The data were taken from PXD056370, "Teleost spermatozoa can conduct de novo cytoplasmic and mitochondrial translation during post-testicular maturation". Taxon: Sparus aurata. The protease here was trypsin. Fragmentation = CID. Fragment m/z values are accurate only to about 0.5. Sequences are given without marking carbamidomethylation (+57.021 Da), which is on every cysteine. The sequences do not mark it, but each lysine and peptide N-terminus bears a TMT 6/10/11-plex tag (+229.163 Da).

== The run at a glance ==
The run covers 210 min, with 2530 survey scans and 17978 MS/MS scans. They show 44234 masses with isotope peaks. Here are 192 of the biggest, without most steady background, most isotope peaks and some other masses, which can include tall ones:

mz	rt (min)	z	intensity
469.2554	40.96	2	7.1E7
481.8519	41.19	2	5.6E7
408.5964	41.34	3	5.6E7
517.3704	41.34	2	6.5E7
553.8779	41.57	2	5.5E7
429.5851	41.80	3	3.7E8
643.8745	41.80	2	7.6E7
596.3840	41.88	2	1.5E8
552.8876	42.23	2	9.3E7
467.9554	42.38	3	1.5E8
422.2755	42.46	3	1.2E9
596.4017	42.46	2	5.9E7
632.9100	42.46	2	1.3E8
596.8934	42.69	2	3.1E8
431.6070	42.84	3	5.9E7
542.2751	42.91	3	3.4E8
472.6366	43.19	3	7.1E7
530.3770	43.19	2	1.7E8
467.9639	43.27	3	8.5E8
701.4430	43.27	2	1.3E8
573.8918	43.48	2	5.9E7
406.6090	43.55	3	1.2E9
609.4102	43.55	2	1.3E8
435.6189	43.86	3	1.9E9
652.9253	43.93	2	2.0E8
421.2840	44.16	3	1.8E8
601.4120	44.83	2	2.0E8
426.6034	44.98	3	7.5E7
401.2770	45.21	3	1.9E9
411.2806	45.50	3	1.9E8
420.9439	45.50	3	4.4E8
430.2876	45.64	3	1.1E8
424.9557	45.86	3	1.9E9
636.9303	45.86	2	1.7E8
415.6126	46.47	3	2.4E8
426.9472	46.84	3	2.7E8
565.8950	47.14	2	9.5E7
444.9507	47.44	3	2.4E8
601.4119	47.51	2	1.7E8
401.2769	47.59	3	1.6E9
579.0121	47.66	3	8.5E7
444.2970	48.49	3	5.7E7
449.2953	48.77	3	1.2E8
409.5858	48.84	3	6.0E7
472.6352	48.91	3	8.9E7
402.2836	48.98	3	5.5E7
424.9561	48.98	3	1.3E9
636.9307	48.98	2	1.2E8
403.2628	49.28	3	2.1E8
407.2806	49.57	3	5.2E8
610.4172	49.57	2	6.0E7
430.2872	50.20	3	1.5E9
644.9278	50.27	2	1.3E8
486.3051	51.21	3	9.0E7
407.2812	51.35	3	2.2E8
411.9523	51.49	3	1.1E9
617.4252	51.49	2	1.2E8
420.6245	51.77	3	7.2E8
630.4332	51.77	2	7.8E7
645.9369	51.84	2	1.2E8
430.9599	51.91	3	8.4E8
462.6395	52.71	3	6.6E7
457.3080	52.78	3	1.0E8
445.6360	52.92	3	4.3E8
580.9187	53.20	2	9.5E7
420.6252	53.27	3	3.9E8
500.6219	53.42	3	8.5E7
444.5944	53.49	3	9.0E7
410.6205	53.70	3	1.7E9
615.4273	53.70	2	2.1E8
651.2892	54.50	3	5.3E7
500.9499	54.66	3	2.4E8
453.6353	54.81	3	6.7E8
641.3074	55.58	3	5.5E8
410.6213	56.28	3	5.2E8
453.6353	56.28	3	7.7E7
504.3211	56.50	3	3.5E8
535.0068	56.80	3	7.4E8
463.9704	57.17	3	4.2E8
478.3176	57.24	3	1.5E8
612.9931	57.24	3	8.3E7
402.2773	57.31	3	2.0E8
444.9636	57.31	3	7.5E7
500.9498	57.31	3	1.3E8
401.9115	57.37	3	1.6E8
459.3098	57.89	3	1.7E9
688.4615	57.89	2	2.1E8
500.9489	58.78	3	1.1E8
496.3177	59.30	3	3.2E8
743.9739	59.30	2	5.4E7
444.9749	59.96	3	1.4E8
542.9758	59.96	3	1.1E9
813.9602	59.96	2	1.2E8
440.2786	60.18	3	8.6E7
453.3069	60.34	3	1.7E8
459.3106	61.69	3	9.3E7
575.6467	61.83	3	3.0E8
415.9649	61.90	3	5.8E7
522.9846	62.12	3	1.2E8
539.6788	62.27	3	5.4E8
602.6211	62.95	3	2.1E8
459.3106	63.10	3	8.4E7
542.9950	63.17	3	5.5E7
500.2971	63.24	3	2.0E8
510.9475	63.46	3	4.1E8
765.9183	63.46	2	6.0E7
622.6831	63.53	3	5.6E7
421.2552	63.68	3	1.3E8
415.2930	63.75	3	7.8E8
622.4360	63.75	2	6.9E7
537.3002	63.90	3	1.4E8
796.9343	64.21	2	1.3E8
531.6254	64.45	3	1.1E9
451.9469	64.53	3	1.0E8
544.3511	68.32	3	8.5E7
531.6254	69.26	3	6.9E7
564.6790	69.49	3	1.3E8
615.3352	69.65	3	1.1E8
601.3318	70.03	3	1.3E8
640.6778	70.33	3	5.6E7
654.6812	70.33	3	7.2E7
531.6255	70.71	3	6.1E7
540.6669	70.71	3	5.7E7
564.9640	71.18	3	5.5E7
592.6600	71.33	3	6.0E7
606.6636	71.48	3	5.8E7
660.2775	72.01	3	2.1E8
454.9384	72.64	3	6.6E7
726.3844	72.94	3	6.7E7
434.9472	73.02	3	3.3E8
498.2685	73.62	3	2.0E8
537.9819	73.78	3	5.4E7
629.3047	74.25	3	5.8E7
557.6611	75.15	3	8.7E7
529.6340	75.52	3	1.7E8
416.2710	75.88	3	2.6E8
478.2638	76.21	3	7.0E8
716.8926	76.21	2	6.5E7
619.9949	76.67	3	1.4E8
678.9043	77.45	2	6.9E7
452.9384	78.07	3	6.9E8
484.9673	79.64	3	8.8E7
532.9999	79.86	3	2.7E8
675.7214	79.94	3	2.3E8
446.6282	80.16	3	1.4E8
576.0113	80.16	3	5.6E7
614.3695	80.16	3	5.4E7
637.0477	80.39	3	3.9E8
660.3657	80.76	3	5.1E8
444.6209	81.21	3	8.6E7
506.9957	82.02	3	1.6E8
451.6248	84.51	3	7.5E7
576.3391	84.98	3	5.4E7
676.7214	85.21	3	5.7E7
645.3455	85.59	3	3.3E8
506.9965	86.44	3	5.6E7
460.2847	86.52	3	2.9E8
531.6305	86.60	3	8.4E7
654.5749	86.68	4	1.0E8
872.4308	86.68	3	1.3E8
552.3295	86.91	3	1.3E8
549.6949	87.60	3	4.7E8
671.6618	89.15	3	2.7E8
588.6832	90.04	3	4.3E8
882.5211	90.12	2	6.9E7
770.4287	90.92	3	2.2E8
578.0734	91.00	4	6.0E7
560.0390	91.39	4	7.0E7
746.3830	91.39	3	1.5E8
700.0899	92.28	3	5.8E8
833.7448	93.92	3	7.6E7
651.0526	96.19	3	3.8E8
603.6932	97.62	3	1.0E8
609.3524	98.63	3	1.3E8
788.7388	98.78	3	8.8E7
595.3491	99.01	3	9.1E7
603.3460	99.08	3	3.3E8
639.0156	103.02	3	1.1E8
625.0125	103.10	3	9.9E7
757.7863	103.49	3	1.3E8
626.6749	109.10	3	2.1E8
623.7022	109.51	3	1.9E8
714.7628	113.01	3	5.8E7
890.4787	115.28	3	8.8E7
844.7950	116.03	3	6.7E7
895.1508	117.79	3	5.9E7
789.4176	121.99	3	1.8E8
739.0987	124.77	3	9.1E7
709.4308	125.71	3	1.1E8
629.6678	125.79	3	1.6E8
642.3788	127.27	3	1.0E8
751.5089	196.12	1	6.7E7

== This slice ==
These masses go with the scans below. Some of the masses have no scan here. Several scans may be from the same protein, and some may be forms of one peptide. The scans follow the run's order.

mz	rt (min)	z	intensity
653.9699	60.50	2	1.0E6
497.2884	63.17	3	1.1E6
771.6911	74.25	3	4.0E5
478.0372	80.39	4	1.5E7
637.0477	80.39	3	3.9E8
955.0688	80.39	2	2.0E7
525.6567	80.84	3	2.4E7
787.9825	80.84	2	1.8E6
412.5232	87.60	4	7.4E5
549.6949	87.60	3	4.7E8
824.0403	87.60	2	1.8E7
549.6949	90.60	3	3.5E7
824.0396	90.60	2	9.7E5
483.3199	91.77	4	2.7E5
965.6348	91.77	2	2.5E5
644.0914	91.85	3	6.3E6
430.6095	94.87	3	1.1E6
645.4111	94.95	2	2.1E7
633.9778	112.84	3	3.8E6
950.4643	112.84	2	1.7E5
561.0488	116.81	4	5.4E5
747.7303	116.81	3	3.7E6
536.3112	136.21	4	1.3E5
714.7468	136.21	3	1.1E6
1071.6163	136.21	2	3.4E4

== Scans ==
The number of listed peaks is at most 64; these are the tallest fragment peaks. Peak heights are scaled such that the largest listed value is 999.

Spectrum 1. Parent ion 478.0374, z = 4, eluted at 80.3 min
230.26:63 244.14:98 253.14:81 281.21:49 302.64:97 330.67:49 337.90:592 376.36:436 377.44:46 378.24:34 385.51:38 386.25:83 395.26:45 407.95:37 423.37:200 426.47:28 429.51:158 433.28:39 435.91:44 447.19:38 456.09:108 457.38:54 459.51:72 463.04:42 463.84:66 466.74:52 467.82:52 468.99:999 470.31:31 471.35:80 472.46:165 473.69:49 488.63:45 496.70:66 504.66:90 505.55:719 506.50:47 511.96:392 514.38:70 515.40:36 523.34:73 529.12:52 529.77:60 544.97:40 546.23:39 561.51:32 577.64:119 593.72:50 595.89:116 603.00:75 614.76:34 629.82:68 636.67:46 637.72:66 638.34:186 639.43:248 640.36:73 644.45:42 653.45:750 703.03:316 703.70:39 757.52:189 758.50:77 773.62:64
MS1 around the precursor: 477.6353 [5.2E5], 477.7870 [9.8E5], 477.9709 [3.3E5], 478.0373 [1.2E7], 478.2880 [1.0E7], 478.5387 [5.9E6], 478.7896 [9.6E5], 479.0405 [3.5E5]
Annotated peaks: 376.36 is y1 | 253.14 is y2 2+ | 302.64 is y3 2+ | 386.25 is b3 2+ | 595.89 is b8 2+ | 653.45 is b9 2+ | 703.03 is b10 2+ | 505.55 is y2 or b7-H2O 2+ | 377.44 is y1 isotope
Rank 1: KALAAGGYDVEK, probability 99%
Protein: Histone H1 (A0A671WNY4)

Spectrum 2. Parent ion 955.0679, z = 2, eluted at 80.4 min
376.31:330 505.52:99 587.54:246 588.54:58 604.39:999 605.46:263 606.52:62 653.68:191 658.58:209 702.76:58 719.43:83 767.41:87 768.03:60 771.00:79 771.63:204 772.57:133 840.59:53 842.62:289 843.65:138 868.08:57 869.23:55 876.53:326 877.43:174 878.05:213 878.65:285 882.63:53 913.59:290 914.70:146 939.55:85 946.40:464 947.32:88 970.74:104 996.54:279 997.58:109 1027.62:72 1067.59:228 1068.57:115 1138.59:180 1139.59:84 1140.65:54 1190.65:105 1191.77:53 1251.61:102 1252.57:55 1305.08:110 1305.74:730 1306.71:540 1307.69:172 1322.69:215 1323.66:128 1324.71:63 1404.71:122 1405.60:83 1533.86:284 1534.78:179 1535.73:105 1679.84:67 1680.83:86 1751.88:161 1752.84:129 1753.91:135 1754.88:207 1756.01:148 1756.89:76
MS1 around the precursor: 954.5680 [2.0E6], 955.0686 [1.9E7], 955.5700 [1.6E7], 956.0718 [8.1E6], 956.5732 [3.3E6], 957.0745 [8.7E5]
Annotated peaks: 376.31 is y1 | 604.39 is y3 | 719.43 is y4 | 882.63 is y5 | 939.55 is y6 | 996.54 is y7 | 1067.59 is y8 | 1138.59 is y9 | 1251.61 is y10 | 1322.69 is y11 | 587.54 is b1 | 658.58 is b2 | 771.63 is b3 | 842.62 is b4 | 913.59 is b5 | 970.74 is b6 | 1027.62 is b7 | 1190.65 is b8 | 1305.74 is b9 | 1404.71 is b10 | 1533.86 is b11 | 767.41 is b11 2+ | 505.52 is y2 or b7-H2O 2+ | 946.40 is p-H2O 2+ | 588.54 is b1 isotope | 605.46 is y3 isotope | 843.65 is b4 isotope | 914.70 is b5 isotope | 997.58 is y7 isotope | 1068.57 is y8 isotope | 1139.59 is y9 isotope | 1191.77 is b8 isotope | 1252.57 is y10 isotope | 1306.71 is b9 isotope | 1323.66 is y11 isotope | 1405.60 is b10 isotope | 1534.78 is b11 isotope
Rank 1: KALAAGGYDVEK, probability 99%
Protein: Histone H1 (A0A671WNY4)

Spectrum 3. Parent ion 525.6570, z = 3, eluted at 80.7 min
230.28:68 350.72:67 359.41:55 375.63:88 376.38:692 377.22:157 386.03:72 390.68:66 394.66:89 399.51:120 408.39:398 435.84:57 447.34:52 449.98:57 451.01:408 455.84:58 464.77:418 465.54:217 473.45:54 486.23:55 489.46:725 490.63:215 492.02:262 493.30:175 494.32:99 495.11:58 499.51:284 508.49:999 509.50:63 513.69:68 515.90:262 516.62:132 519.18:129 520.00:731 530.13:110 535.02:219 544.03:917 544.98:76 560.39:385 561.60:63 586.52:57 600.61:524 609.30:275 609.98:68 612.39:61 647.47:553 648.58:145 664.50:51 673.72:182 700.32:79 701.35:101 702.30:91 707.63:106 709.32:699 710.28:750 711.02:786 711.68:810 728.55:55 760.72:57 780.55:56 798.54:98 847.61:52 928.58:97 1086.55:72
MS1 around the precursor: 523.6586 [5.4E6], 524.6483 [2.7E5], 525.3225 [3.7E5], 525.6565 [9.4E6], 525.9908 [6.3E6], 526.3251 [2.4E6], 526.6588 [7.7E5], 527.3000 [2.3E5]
Annotated peaks: 376.38 is y1 | 489.46 is y2 | 560.39 is y3 | 647.47 is y4 | 760.72 is y5 | 847.61 is y6 | 609.30 is y10 2+ | 728.55 is b5 | 408.39 is b6 2+ | 928.58 is b7 | 464.77 is b7 2+ | 508.49 is b8 2+ | 1086.55 is b9 | 544.03 is b9 2+ | 600.61 is b10 2+ | 612.39 is b4-NH3 | 798.54 is b6-NH3 | 399.51 is b6-H2O 2+ | 455.84 is b7-H2O 2+ | 499.51 is b8-H2O 2+ | 535.02 is b9-H2O 2+ | 520.00 is p-H2O 3+ | 377.22 is y1 isotope | 490.63 is y2 isotope | 648.58 is y4 isotope
Rank 1: ERGGVSLSALK, probability 99%
Protein: Histone H1 (A0A671WNY4)

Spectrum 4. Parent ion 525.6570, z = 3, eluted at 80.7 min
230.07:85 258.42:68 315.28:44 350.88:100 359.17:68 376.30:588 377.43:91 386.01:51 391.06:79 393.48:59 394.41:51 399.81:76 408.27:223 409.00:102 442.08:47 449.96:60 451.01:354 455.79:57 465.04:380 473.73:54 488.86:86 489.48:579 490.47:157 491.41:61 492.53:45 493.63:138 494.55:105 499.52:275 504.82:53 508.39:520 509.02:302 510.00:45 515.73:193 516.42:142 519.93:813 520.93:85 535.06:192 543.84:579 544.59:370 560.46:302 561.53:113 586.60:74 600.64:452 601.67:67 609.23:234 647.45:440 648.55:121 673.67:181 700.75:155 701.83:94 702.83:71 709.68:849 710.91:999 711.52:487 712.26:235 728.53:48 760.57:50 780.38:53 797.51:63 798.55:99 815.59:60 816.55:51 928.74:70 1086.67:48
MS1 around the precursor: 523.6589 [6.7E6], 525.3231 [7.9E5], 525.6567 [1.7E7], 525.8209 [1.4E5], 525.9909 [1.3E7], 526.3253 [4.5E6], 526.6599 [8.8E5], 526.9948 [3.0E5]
The same precursor as scan 3 and at about the same time. Shared peaks include that scan's b9 2+, b10 2+, y1, y2, y3, y4, y5 and y10 2+.
Annotated peaks: 376.30 is y1 | 489.48 is y2 | 560.46 is y3 | 647.45 is y4 | 760.57 is y5 | 609.23 is y10 2+ | 359.17 is b1 | 258.42 is b2 2+ | 728.53 is b5 | 815.59 is b6 | 408.27 is b6 2+ | 465.04 is b7 2+ | 508.39 is b8 2+ | 1086.67 is b9 | 543.84 is b9 2+ | 600.64 is b10 2+ | 797.51 is b6-H2O | 455.79 is b7-H2O 2+ | 499.52 is b8-H2O 2+ | 535.06 is b9-H2O 2+ | 519.93 is p-H2O 3+ | 377.43 is y1 isotope | 490.47 is y2 isotope | 561.53 is y3 isotope | 648.55 is y4 isotope
Rank 1: ERGGVSLSALK, probability 99%
Protein: Histone H1 (A0A671WNY4)

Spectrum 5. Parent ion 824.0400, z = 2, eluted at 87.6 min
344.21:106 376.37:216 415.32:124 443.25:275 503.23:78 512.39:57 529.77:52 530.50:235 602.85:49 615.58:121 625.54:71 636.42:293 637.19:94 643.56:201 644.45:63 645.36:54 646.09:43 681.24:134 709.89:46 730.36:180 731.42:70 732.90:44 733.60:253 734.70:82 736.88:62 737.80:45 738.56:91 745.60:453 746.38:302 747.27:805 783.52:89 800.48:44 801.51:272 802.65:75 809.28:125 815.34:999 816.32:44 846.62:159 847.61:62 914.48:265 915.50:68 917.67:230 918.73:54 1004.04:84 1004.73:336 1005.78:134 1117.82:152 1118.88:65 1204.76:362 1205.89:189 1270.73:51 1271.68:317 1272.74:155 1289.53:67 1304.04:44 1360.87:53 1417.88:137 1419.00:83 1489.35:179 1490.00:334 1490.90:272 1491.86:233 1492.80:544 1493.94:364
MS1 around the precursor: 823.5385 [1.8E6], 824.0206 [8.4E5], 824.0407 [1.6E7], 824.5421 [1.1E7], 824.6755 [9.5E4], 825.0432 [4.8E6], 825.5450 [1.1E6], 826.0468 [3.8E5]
Annotated peaks: 376.37 is y1 | 733.60 is y2 | 846.62 is y3 | 917.67 is y4 | 1004.73 is y5 | 1117.82 is y6 | 1204.76 is y7 | 602.85 is y7 2+ | 1304.04 is y8 | 1360.87 is y9 | 681.24 is y9 2+ | 344.21 is b2 | 443.25 is b3 | 530.50 is b4 | 643.56 is b5 | 730.36 is b6 | 801.51 is b7 | 914.48 is b8 | 1271.68 is b9 | 636.42 is b9 2+ | 512.39 is b4-H2O | 625.54 is b5-H2O | 783.52 is b7-H2O | 415.32 is a3 | 815.34 is p-H2O 2+ | 644.45 is b5 isotope | 731.42 is b6 isotope | 734.70 is y2 isotope | 802.65 is b7 isotope | 847.61 is y3 isotope | 915.50 is b8 isotope | 918.73 is y4 isotope | 1005.78 is y5 isotope | 1118.88 is y6 isotope | 1205.89 is y7 isotope | 1272.74 is b9 isotope
Rank 1: GGVSLSALKK, probability 99%
Protein: Histone H1 (A0A671WNY4)

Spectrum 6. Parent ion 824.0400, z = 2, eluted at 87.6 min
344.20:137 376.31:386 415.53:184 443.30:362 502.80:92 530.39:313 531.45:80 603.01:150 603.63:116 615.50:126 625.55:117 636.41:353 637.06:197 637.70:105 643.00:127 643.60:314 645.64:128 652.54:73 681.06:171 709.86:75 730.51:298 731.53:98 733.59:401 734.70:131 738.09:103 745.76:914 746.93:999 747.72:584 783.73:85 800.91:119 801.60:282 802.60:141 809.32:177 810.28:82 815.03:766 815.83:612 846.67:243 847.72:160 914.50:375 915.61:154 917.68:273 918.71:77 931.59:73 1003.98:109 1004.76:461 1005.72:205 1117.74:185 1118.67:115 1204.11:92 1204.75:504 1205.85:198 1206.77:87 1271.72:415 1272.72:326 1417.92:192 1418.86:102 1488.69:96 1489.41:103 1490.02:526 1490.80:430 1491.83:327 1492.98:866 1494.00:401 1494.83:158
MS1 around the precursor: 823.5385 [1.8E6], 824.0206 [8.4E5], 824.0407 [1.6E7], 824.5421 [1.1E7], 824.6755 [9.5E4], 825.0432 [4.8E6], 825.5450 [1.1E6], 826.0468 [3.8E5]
The same precursor as scan 5 and at about the same time. The peaks in common include scan 5's y2, y3, y4, y5, y6, y7, y7 2+ and y9 2+.
Annotated peaks: 376.31 is y1 | 733.59 is y2 | 846.67 is y3 | 917.68 is y4 | 1004.76 is y5 | 502.80 is y5 2+ | 1117.74 is y6 | 1204.75 is y7 | 603.01 is y7 2+ | 652.54 is y8 2+ | 681.06 is y9 2+ | 344.20 is b2 | 443.30 is b3 | 530.39 is b4 | 730.51 is b6 | 801.60 is b7 | 914.50 is b8 | 1271.72 is b9 | 636.41 is b9 2+ | 815.03 is p-H2O 2+ | 531.45 is b4 isotope | 731.53 is b6 isotope | 734.70 is y2 isotope | 802.60 is b7 isotope | 847.72 is y3 isotope | 915.61 is b8 isotope | 918.71 is y4 isotope | 1005.72 is y5 isotope | 1118.67 is y6 isotope | 1205.85 is y7 isotope | 1272.72 is b9 isotope
Rank 1: GGVSLSALKK, probability 99%
Protein: Histone H1 (A0A671WNY4)

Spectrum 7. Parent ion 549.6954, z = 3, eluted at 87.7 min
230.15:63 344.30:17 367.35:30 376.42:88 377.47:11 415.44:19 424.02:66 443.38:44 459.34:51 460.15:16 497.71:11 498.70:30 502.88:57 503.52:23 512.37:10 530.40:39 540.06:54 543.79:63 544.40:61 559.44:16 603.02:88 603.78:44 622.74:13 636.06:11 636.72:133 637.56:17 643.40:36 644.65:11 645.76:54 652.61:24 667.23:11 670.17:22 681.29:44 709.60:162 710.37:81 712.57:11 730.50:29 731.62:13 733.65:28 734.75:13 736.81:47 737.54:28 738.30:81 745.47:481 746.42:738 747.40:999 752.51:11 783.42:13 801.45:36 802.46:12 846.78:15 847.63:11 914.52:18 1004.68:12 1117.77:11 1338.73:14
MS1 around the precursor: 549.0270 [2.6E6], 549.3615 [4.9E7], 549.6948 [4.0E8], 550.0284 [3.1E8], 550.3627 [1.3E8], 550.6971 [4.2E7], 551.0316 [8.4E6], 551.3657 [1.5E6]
Same neutral mass as scan 5, at another charge and at about the same time. Shared peaks include scan 5's b5, b6, b7, b9 2+, y1, y2, y7 2+ and y9 2+.
Annotated peaks: 376.42 is y1 | 733.65 is y2 | 424.02 is y3 2+ | 459.34 is y4 2+ | 502.88 is y5 2+ | 603.02 is y7 2+ | 652.61 is y8 2+ | 681.29 is y9 2+ | 443.38 is b3 | 530.40 is b4 | 643.40 is b5 | 730.50 is b6 | 801.45 is b7 | 636.72 is b9 2+ | 543.79 is p-H2O 3+ | 377.47 is y1 isotope | 731.62 is b6 isotope | 734.75 is y2 isotope | 802.46 is b7 isotope
Rank 1: GGVSLSALKK, probability 99%
Protein: Histone H1 (A0A671WNY4)

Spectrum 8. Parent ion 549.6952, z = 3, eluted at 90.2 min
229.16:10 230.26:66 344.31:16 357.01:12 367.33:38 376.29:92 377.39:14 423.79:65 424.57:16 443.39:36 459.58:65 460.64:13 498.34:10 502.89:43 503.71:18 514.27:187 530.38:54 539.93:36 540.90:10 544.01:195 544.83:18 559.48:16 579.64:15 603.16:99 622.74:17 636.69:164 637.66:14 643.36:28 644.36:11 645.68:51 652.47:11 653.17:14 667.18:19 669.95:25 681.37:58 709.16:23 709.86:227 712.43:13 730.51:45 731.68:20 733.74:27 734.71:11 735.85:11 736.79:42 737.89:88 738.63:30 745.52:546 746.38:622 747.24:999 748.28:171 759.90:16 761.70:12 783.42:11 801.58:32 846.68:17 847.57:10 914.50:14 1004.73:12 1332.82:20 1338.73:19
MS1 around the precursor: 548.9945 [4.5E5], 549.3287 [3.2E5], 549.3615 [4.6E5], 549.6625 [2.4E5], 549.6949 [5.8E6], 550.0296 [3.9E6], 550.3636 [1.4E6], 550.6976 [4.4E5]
The same precursor as scan 7, but 3 min later. The peaks in common include that scan's b7, b9 2+, y1, y2, y3 2+, y4 2+, y5 2+ and y7 2+.
Annotated peaks: 376.29 is y1 | 733.74 is y2 | 423.79 is y3 2+ | 459.58 is y4 2+ | 1004.73 is y5 | 502.89 is y5 2+ | 603.16 is y7 2+ | 443.39 is b3 | 530.38 is b4 | 730.51 is b6 | 801.58 is b7 | 636.69 is b9 2+ | 544.01 is p-H2O 3+ | 377.39 is y1 isotope | 731.68 is b6 isotope | 734.71 is y2 isotope
Rank 1: GGVSLSALKK, probability 99%
Protein: Histone H1 (A0A671WNY4)

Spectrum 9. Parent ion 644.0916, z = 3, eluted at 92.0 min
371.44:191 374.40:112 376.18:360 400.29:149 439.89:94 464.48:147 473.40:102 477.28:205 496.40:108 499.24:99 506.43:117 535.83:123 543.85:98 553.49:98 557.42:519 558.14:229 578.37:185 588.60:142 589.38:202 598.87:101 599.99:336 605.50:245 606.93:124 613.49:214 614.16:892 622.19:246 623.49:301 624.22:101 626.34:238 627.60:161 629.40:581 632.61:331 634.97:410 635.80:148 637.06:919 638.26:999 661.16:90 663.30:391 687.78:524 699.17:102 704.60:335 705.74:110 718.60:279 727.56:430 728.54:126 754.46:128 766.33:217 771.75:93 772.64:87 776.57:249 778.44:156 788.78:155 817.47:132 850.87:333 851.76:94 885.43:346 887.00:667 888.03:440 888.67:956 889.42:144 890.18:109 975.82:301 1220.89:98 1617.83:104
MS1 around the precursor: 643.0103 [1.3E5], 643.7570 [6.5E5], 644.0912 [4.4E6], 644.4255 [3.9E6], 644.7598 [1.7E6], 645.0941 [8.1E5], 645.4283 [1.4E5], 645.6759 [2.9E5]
Annotated peaks: 376.18 is y1 | 477.28 is y2 | 605.50 is y3 | 704.60 is y4 | 817.47 is y5 | 975.82 is y7 | 766.33 is y10 2+ | 400.29 is b2 | 557.42 is b7 2+ | 614.16 is b8 2+ | 663.30 is b9 2+ | 727.56 is b10 2+ | 778.44 is b11 2+ | 718.60 is b10-H2O 2+ | 638.26 is p-H2O 3+ | 705.74 is y4 isotope
Rank 1: GLVVKGTLVQTK, probability 99%
Protein: Histone H1 (A0A671WNY4)

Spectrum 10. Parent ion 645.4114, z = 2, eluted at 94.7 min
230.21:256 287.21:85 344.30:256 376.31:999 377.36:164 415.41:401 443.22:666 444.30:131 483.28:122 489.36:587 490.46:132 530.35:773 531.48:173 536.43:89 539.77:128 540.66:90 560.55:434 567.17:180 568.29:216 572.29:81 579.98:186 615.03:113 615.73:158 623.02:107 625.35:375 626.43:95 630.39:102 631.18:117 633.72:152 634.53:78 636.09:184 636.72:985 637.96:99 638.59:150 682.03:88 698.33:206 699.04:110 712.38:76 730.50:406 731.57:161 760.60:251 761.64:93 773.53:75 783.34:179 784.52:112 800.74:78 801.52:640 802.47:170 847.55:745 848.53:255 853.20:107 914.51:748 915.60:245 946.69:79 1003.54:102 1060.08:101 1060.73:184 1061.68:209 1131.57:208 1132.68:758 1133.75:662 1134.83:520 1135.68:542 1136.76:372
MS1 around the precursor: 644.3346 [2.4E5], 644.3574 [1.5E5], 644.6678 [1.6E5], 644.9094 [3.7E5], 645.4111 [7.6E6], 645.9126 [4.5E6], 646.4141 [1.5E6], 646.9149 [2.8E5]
Against scan 3, the neutral mass is about 285.14 Da lighter. The peaks in common include scan 3's y1, y2, y3, y5 and y6. Moved by the same mass: that scan's b5 to 443.22 (b3 here), b9 to 801.52 (b7 here).
Annotated peaks: 376.31 is y1 | 489.36 is y2 | 560.55 is y3 | 760.60 is y5 | 847.55 is y6 | 946.69 is y7 | 1003.54 is y8 | 287.21 is b1 | 344.30 is b2 | 443.22 is b3 | 530.35 is b4 | 730.50 is b6 | 801.52 is b7 | 914.51 is b8 | 630.39 is y4-NH3 | 712.38 is b6-H2O | 415.41 is a3 | 773.53 is a7 | 636.72 is p-H2O 2+ | 377.36 is y1 isotope | 444.30 is b3 isotope | 490.46 is y2 isotope | 531.48 is b4 isotope | 731.57 is b6 isotope | 761.64 is y5 isotope | 802.47 is b7 isotope | 848.53 is y6 isotope | 915.60 is b8 isotope
Rank 1: GGVSLSALK, probability 99%
Protein: Histone H1 (A0A671WNY4)

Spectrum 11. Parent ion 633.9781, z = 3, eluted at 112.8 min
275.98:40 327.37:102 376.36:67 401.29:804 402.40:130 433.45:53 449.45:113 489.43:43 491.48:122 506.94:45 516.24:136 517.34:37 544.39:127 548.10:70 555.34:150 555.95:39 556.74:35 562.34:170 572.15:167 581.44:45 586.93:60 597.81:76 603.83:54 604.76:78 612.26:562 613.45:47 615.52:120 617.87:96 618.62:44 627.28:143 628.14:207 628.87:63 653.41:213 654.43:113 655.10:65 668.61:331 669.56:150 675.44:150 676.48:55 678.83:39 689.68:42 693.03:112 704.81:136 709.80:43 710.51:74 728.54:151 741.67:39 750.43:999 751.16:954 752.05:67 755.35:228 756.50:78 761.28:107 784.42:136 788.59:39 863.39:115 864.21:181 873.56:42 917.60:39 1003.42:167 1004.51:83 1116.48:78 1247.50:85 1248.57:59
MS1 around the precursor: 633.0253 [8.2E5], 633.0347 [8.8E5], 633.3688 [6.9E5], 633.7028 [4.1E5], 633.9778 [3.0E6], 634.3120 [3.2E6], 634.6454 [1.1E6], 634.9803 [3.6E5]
Annotated peaks: 401.29 is y3 | 516.24 is y4 | 653.41 is y5 | 327.37 is y5 2+ | 784.42 is y6 | 449.45 is y7 2+ | 506.94 is y8 2+ | 586.93 is y9 2+ | 728.54 is b5 | 693.03 is b10 2+ | 750.43 is b11 2+ | 863.39 is b13 2+ | 710.51 is b5-H2O | 615.52 is b4 or b9-H2O 2+ | 628.14 is p-H2O 3+ | 402.40 is y3 isotope | 517.34 is y4 isotope | 654.43 is y5 isotope
Rank 1: ALNSLCDLMHDPER, probability 99%
Protein: Dynein axonemal assembly factor 5 TPR repeats domain-containing protein (rsph14, A0A671UL82)

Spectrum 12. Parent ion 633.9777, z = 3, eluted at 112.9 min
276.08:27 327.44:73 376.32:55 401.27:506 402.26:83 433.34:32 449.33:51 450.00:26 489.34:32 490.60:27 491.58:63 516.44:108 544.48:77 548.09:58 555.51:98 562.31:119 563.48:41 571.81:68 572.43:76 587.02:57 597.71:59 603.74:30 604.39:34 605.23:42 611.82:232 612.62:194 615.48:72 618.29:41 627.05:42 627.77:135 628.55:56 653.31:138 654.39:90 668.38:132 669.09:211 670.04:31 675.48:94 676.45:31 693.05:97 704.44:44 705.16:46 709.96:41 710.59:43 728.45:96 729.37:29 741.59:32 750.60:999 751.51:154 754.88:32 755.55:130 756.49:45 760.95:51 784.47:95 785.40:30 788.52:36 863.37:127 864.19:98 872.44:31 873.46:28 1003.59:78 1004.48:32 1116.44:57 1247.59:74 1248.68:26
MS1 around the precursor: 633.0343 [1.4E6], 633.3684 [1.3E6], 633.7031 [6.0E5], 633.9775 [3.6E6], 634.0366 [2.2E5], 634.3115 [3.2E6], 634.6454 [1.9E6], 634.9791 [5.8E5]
Same precursor as scan 11 and at about the same time. Recurring here: that scan's b11 2+, b13 2+, y3, y4, y5, y6, y7 2+ and y9 2+.
Annotated peaks: 401.27 is y3 | 516.44 is y4 | 653.31 is y5 | 784.47 is y6 | 449.33 is y7 2+ | 587.02 is y9 2+ | 728.45 is b5 | 1003.59 is b7 | 1247.59 is b9 | 693.05 is b10 2+ | 750.60 is b11 2+ | 863.37 is b13 2+ | 402.26 is y3 isotope | 729.37 is b5 isotope | 785.40 is y6 isotope | 1004.48 is b7 isotope | 1248.68 is b9 isotope
Rank 1: ALNSLCDLMHDPER, probability 99%
Protein: Dynein axonemal assembly factor 5 TPR repeats domain-containing protein (rsph14, A0A671UL82)

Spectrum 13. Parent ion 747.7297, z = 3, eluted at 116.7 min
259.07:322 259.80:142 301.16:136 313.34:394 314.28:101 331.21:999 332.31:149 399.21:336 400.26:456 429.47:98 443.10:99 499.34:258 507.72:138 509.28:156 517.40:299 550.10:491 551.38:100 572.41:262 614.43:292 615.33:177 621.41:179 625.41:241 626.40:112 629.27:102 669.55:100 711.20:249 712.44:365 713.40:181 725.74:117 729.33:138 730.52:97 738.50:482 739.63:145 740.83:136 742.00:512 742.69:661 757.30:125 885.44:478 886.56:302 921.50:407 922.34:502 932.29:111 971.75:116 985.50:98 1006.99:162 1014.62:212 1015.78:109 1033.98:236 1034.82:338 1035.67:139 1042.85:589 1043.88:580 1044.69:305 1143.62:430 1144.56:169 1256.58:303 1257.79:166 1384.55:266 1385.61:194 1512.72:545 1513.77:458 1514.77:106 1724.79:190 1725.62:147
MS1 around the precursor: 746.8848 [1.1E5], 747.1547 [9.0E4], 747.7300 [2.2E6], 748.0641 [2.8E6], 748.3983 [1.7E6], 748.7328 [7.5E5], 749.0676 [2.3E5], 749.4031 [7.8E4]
Annotated peaks: 331.21 is y2 | 517.40 is y4 | 259.07 is y4 2+ | 729.33 is y6 | 429.47 is y7 2+ | 985.50 is y8 | 550.10 is y9 2+ | 614.43 is y10 2+ | 921.50 is y15 2+ | 301.16 is b1 | 400.26 is b2 | 625.41 is b4 | 738.50 is b5 | 885.44 is b6 | 1014.62 is b7 | 1143.62 is b8 | 572.41 is b8 2+ | 1256.58 is b9 | 629.27 is b9 2+ | 1384.55 is b10 | 1512.72 is b11 | 757.30 is b11 2+ | 1724.79 is b13 | 1033.98 is b16 2+ | 499.34 is y4-H2O | 313.34 is y2-H2O or b4 2+ | 742.00 is p-H2O 3+ | 626.40 is b4 isotope | 739.63 is b5 isotope | 886.56 is b6 isotope | 1015.78 is b7 isotope | 1144.56 is b8 isotope | 1385.61 is b10 isotope | 1513.77 is b11 isotope | 1725.62 is b13 isotope
Rank 1: AVPQLFEELQQPDADRR, probability 99%
Protein: Dynein axonemal assembly factor 5 TPR repeats domain-containing protein (rsph14, A0A671UL82)

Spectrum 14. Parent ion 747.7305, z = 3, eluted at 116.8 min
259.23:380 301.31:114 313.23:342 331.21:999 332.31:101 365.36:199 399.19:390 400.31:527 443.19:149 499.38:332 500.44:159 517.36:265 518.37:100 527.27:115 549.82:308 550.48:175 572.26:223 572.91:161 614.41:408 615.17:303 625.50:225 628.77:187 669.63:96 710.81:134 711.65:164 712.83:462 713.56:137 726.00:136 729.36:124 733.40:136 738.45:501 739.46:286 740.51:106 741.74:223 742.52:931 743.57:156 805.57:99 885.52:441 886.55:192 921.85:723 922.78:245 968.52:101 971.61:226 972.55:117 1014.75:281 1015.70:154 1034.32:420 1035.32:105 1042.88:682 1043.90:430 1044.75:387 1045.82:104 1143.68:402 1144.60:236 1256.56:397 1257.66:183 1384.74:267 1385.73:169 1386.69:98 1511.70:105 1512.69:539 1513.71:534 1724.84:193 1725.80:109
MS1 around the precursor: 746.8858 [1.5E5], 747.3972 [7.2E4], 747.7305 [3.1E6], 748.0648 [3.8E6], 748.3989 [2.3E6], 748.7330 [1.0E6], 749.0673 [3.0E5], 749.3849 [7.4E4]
Same precursor as scan 13 and at about the same time. The peaks in common include scan 13's b16 2+, y2, y4, y4 2+, y6, y9 2+, y10 2+ and y15 2+.
Annotated peaks: 331.21 is y2 | 517.36 is y4 | 259.23 is y4 2+ | 729.36 is y6 | 365.36 is y6 2+ | 549.82 is y9 2+ | 614.41 is y10 2+ | 921.85 is y15 2+ | 301.31 is b1 | 400.31 is b2 | 625.50 is b4 | 738.45 is b5 | 885.52 is b6 | 1014.75 is b7 | 1143.68 is b8 | 572.26 is b8 2+ | 1256.56 is b9 | 628.77 is b9 2+ | 1384.74 is b10 | 1512.69 is b11 | 805.57 is b12 2+ | 1724.84 is b13 | 1034.32 is b16 2+ | 313.23 is y2-H2O or b4 2+ | 741.74 is p-H2O 3+ | 518.37 is y4 isotope | 739.46 is b5 isotope | 886.55 is b6 isotope | 1015.70 is b7 isotope | 1144.60 is b8 isotope | 1257.66 is b9 isotope | 1385.73 is b10 isotope | 1513.71 is b11 isotope | 1725.80 is b13 isotope
Rank 1: AVPQLFEELQQPDADRR, probability 99%
Protein: Dynein axonemal assembly factor 5 TPR repeats domain-containing protein (rsph14, A0A671UL82)

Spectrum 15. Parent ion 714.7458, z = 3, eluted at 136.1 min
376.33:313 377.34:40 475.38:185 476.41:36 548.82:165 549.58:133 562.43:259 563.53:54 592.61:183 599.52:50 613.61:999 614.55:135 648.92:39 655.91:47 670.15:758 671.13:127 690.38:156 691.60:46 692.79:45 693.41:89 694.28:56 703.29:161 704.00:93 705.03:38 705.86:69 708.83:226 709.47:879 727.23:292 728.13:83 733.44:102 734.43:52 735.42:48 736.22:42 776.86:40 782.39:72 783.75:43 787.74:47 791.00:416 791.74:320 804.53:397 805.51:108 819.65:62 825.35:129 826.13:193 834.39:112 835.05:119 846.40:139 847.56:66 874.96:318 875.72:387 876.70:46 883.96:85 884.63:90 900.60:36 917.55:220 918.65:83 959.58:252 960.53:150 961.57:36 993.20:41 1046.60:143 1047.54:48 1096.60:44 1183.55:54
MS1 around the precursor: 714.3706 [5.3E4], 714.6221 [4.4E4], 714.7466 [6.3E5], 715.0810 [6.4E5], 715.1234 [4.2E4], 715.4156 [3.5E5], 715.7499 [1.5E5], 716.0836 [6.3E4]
Annotated peaks: 376.33 is y1 | 475.38 is y2 | 562.43 is y3 | 690.38 is y4 | 804.53 is y5 | 917.55 is y6 | 1046.60 is y7 | 1183.55 is y8 | 592.61 is y8 2+ | 648.92 is y9 2+ | 819.65 is y12 2+ | 733.44 is b5 | 846.40 is b6 | 959.58 is b7 | 1096.60 is b8 | 548.82 is b8 2+ | 613.61 is b9 2+ | 670.15 is b10 2+ | 727.23 is b11 2+ | 791.00 is b12 2+ | 834.39 is b13 2+ | 900.60 is y6-NH3 | 883.96 is b14 2+ or y14 2+ | 708.83 is p-H2O 3+ | 476.41 is y2 isotope | 563.53 is y3 isotope | 734.43 is b5 isotope | 805.51 is y5 isotope | 847.56 is b6 isotope | 918.65 is y6 isotope | 960.53 is b7 isotope | 1047.54 is y7 isotope
Rank 1: FGAVELLHEINQSVK, probability 99%
Protein: Armadillo repeat containing 3 (ARMC3, A0A671WHB7)

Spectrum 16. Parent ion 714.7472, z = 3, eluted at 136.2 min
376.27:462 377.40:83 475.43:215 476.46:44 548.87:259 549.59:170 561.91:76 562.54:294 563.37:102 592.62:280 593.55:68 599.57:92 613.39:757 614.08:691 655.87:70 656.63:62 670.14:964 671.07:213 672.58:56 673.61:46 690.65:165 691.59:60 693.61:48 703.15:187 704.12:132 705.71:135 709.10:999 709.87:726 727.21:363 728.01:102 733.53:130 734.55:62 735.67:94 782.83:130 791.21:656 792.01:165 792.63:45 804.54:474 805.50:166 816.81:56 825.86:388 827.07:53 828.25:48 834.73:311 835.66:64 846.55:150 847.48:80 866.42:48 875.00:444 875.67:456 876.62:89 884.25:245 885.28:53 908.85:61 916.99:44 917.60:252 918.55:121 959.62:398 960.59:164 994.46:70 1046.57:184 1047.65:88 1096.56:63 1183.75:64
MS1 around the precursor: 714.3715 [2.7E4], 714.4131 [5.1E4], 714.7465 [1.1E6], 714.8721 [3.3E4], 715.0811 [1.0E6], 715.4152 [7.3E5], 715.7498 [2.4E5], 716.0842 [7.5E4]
The same precursor as scan 15 and at about the same time. The peaks in common include that scan's y1, y2, y3, y5, y6, y7, y8 and y8 2+.
Annotated peaks: 376.27 is y1 | 475.43 is y2 | 562.54 is y3 | 804.54 is y5 | 917.60 is y6 | 1046.57 is y7 | 1183.75 is y8 | 592.62 is y8 2+ | 705.71 is y10 2+ | 733.53 is b5 | 846.55 is b6 | 959.62 is b7 | 1096.56 is b8 | 548.87 is b8 2+ | 613.39 is b9 2+ | 670.14 is b10 2+ | 727.21 is b11 2+ | 791.21 is b12 2+ | 834.73 is b13 2+ | 884.25 is b14 2+ | 709.10 is p-H2O 3+ | 377.40 is y1 isotope | 476.46 is y2 isotope | 563.37 is y3 isotope | 734.55 is b5 isotope | 805.50 is y5 isotope | 847.48 is b6 isotope | 918.55 is y6 isotope | 960.59 is b7 isotope | 1047.65 is y7 isotope
Rank 1: FGAVELLHEINQSVK, probability 99%
Protein: Armadillo repeat containing 3 (ARMC3, A0A671WHB7)

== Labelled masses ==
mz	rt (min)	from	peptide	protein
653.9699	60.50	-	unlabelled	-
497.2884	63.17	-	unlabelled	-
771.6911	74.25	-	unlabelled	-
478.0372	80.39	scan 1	KALAAGGYDVEK	Histone H1 (A0A671WNY4)
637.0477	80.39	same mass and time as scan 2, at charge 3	KALAAGGYDVEK	Histone H1 (A0A671WNY4)
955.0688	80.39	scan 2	KALAAGGYDVEK	Histone H1 (A0A671WNY4)
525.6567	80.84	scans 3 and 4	ERGGVSLSALK	Histone H1 (A0A671WNY4)
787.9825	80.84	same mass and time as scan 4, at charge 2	ERGGVSLSALK	Histone H1 (A0A671WNY4)
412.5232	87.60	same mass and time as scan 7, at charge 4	GGVSLSALKK	Histone H1 (A0A671WNY4)
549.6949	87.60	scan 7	GGVSLSALKK	Histone H1 (A0A671WNY4)
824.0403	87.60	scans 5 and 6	GGVSLSALKK	Histone H1 (A0A671WNY4)
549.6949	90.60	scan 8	GGVSLSALKK	Histone H1 (A0A671WNY4)
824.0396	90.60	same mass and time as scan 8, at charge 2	GGVSLSALKK	Histone H1 (A0A671WNY4)
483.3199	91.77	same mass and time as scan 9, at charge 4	GLVVKGTLVQTK	Histone H1 (A0A671WNY4)
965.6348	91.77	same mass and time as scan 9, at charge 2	GLVVKGTLVQTK	Histone H1 (A0A671WNY4)
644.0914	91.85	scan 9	GLVVKGTLVQTK	Histone H1 (A0A671WNY4)
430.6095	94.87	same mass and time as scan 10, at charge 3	GGVSLSALK	Histone H1 (A0A671WNY4)
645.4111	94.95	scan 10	GGVSLSALK	Histone H1 (A0A671WNY4)
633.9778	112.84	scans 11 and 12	ALNSLCDLMHDPER	rsph14
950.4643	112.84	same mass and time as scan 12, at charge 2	ALNSLCDLMHDPER	rsph14
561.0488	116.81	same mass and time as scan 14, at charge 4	AVPQLFEELQQPDADRR	rsph14
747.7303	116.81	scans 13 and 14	AVPQLFEELQQPDADRR	rsph14
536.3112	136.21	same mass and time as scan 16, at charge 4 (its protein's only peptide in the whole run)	FGAVELLHEINQSVK	ARMC3 (rests on one peptide)
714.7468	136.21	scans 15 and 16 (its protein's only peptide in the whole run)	FGAVELLHEINQSVK	ARMC3 (rests on one peptide)
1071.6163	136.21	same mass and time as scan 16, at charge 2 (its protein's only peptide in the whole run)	FGAVELLHEINQSVK	ARMC3 (rests on one peptide)

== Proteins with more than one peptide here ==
- Scans 1, 2, 3, 4, 5, 6, 7, 8, 9 and 10: 5 peptides of Histone H1 (A0A671WNY4). These scans cover residues 45-67 and 78-89 of its 115 residues.
- Scans 11, 12, 13 and 14: 2 peptides of Dynein axonemal assembly factor 5 TPR repeats domain-containing protein (rsph14, A0A671UL82). These scans cover residues 21-37 and 40-53 of its 341 residues.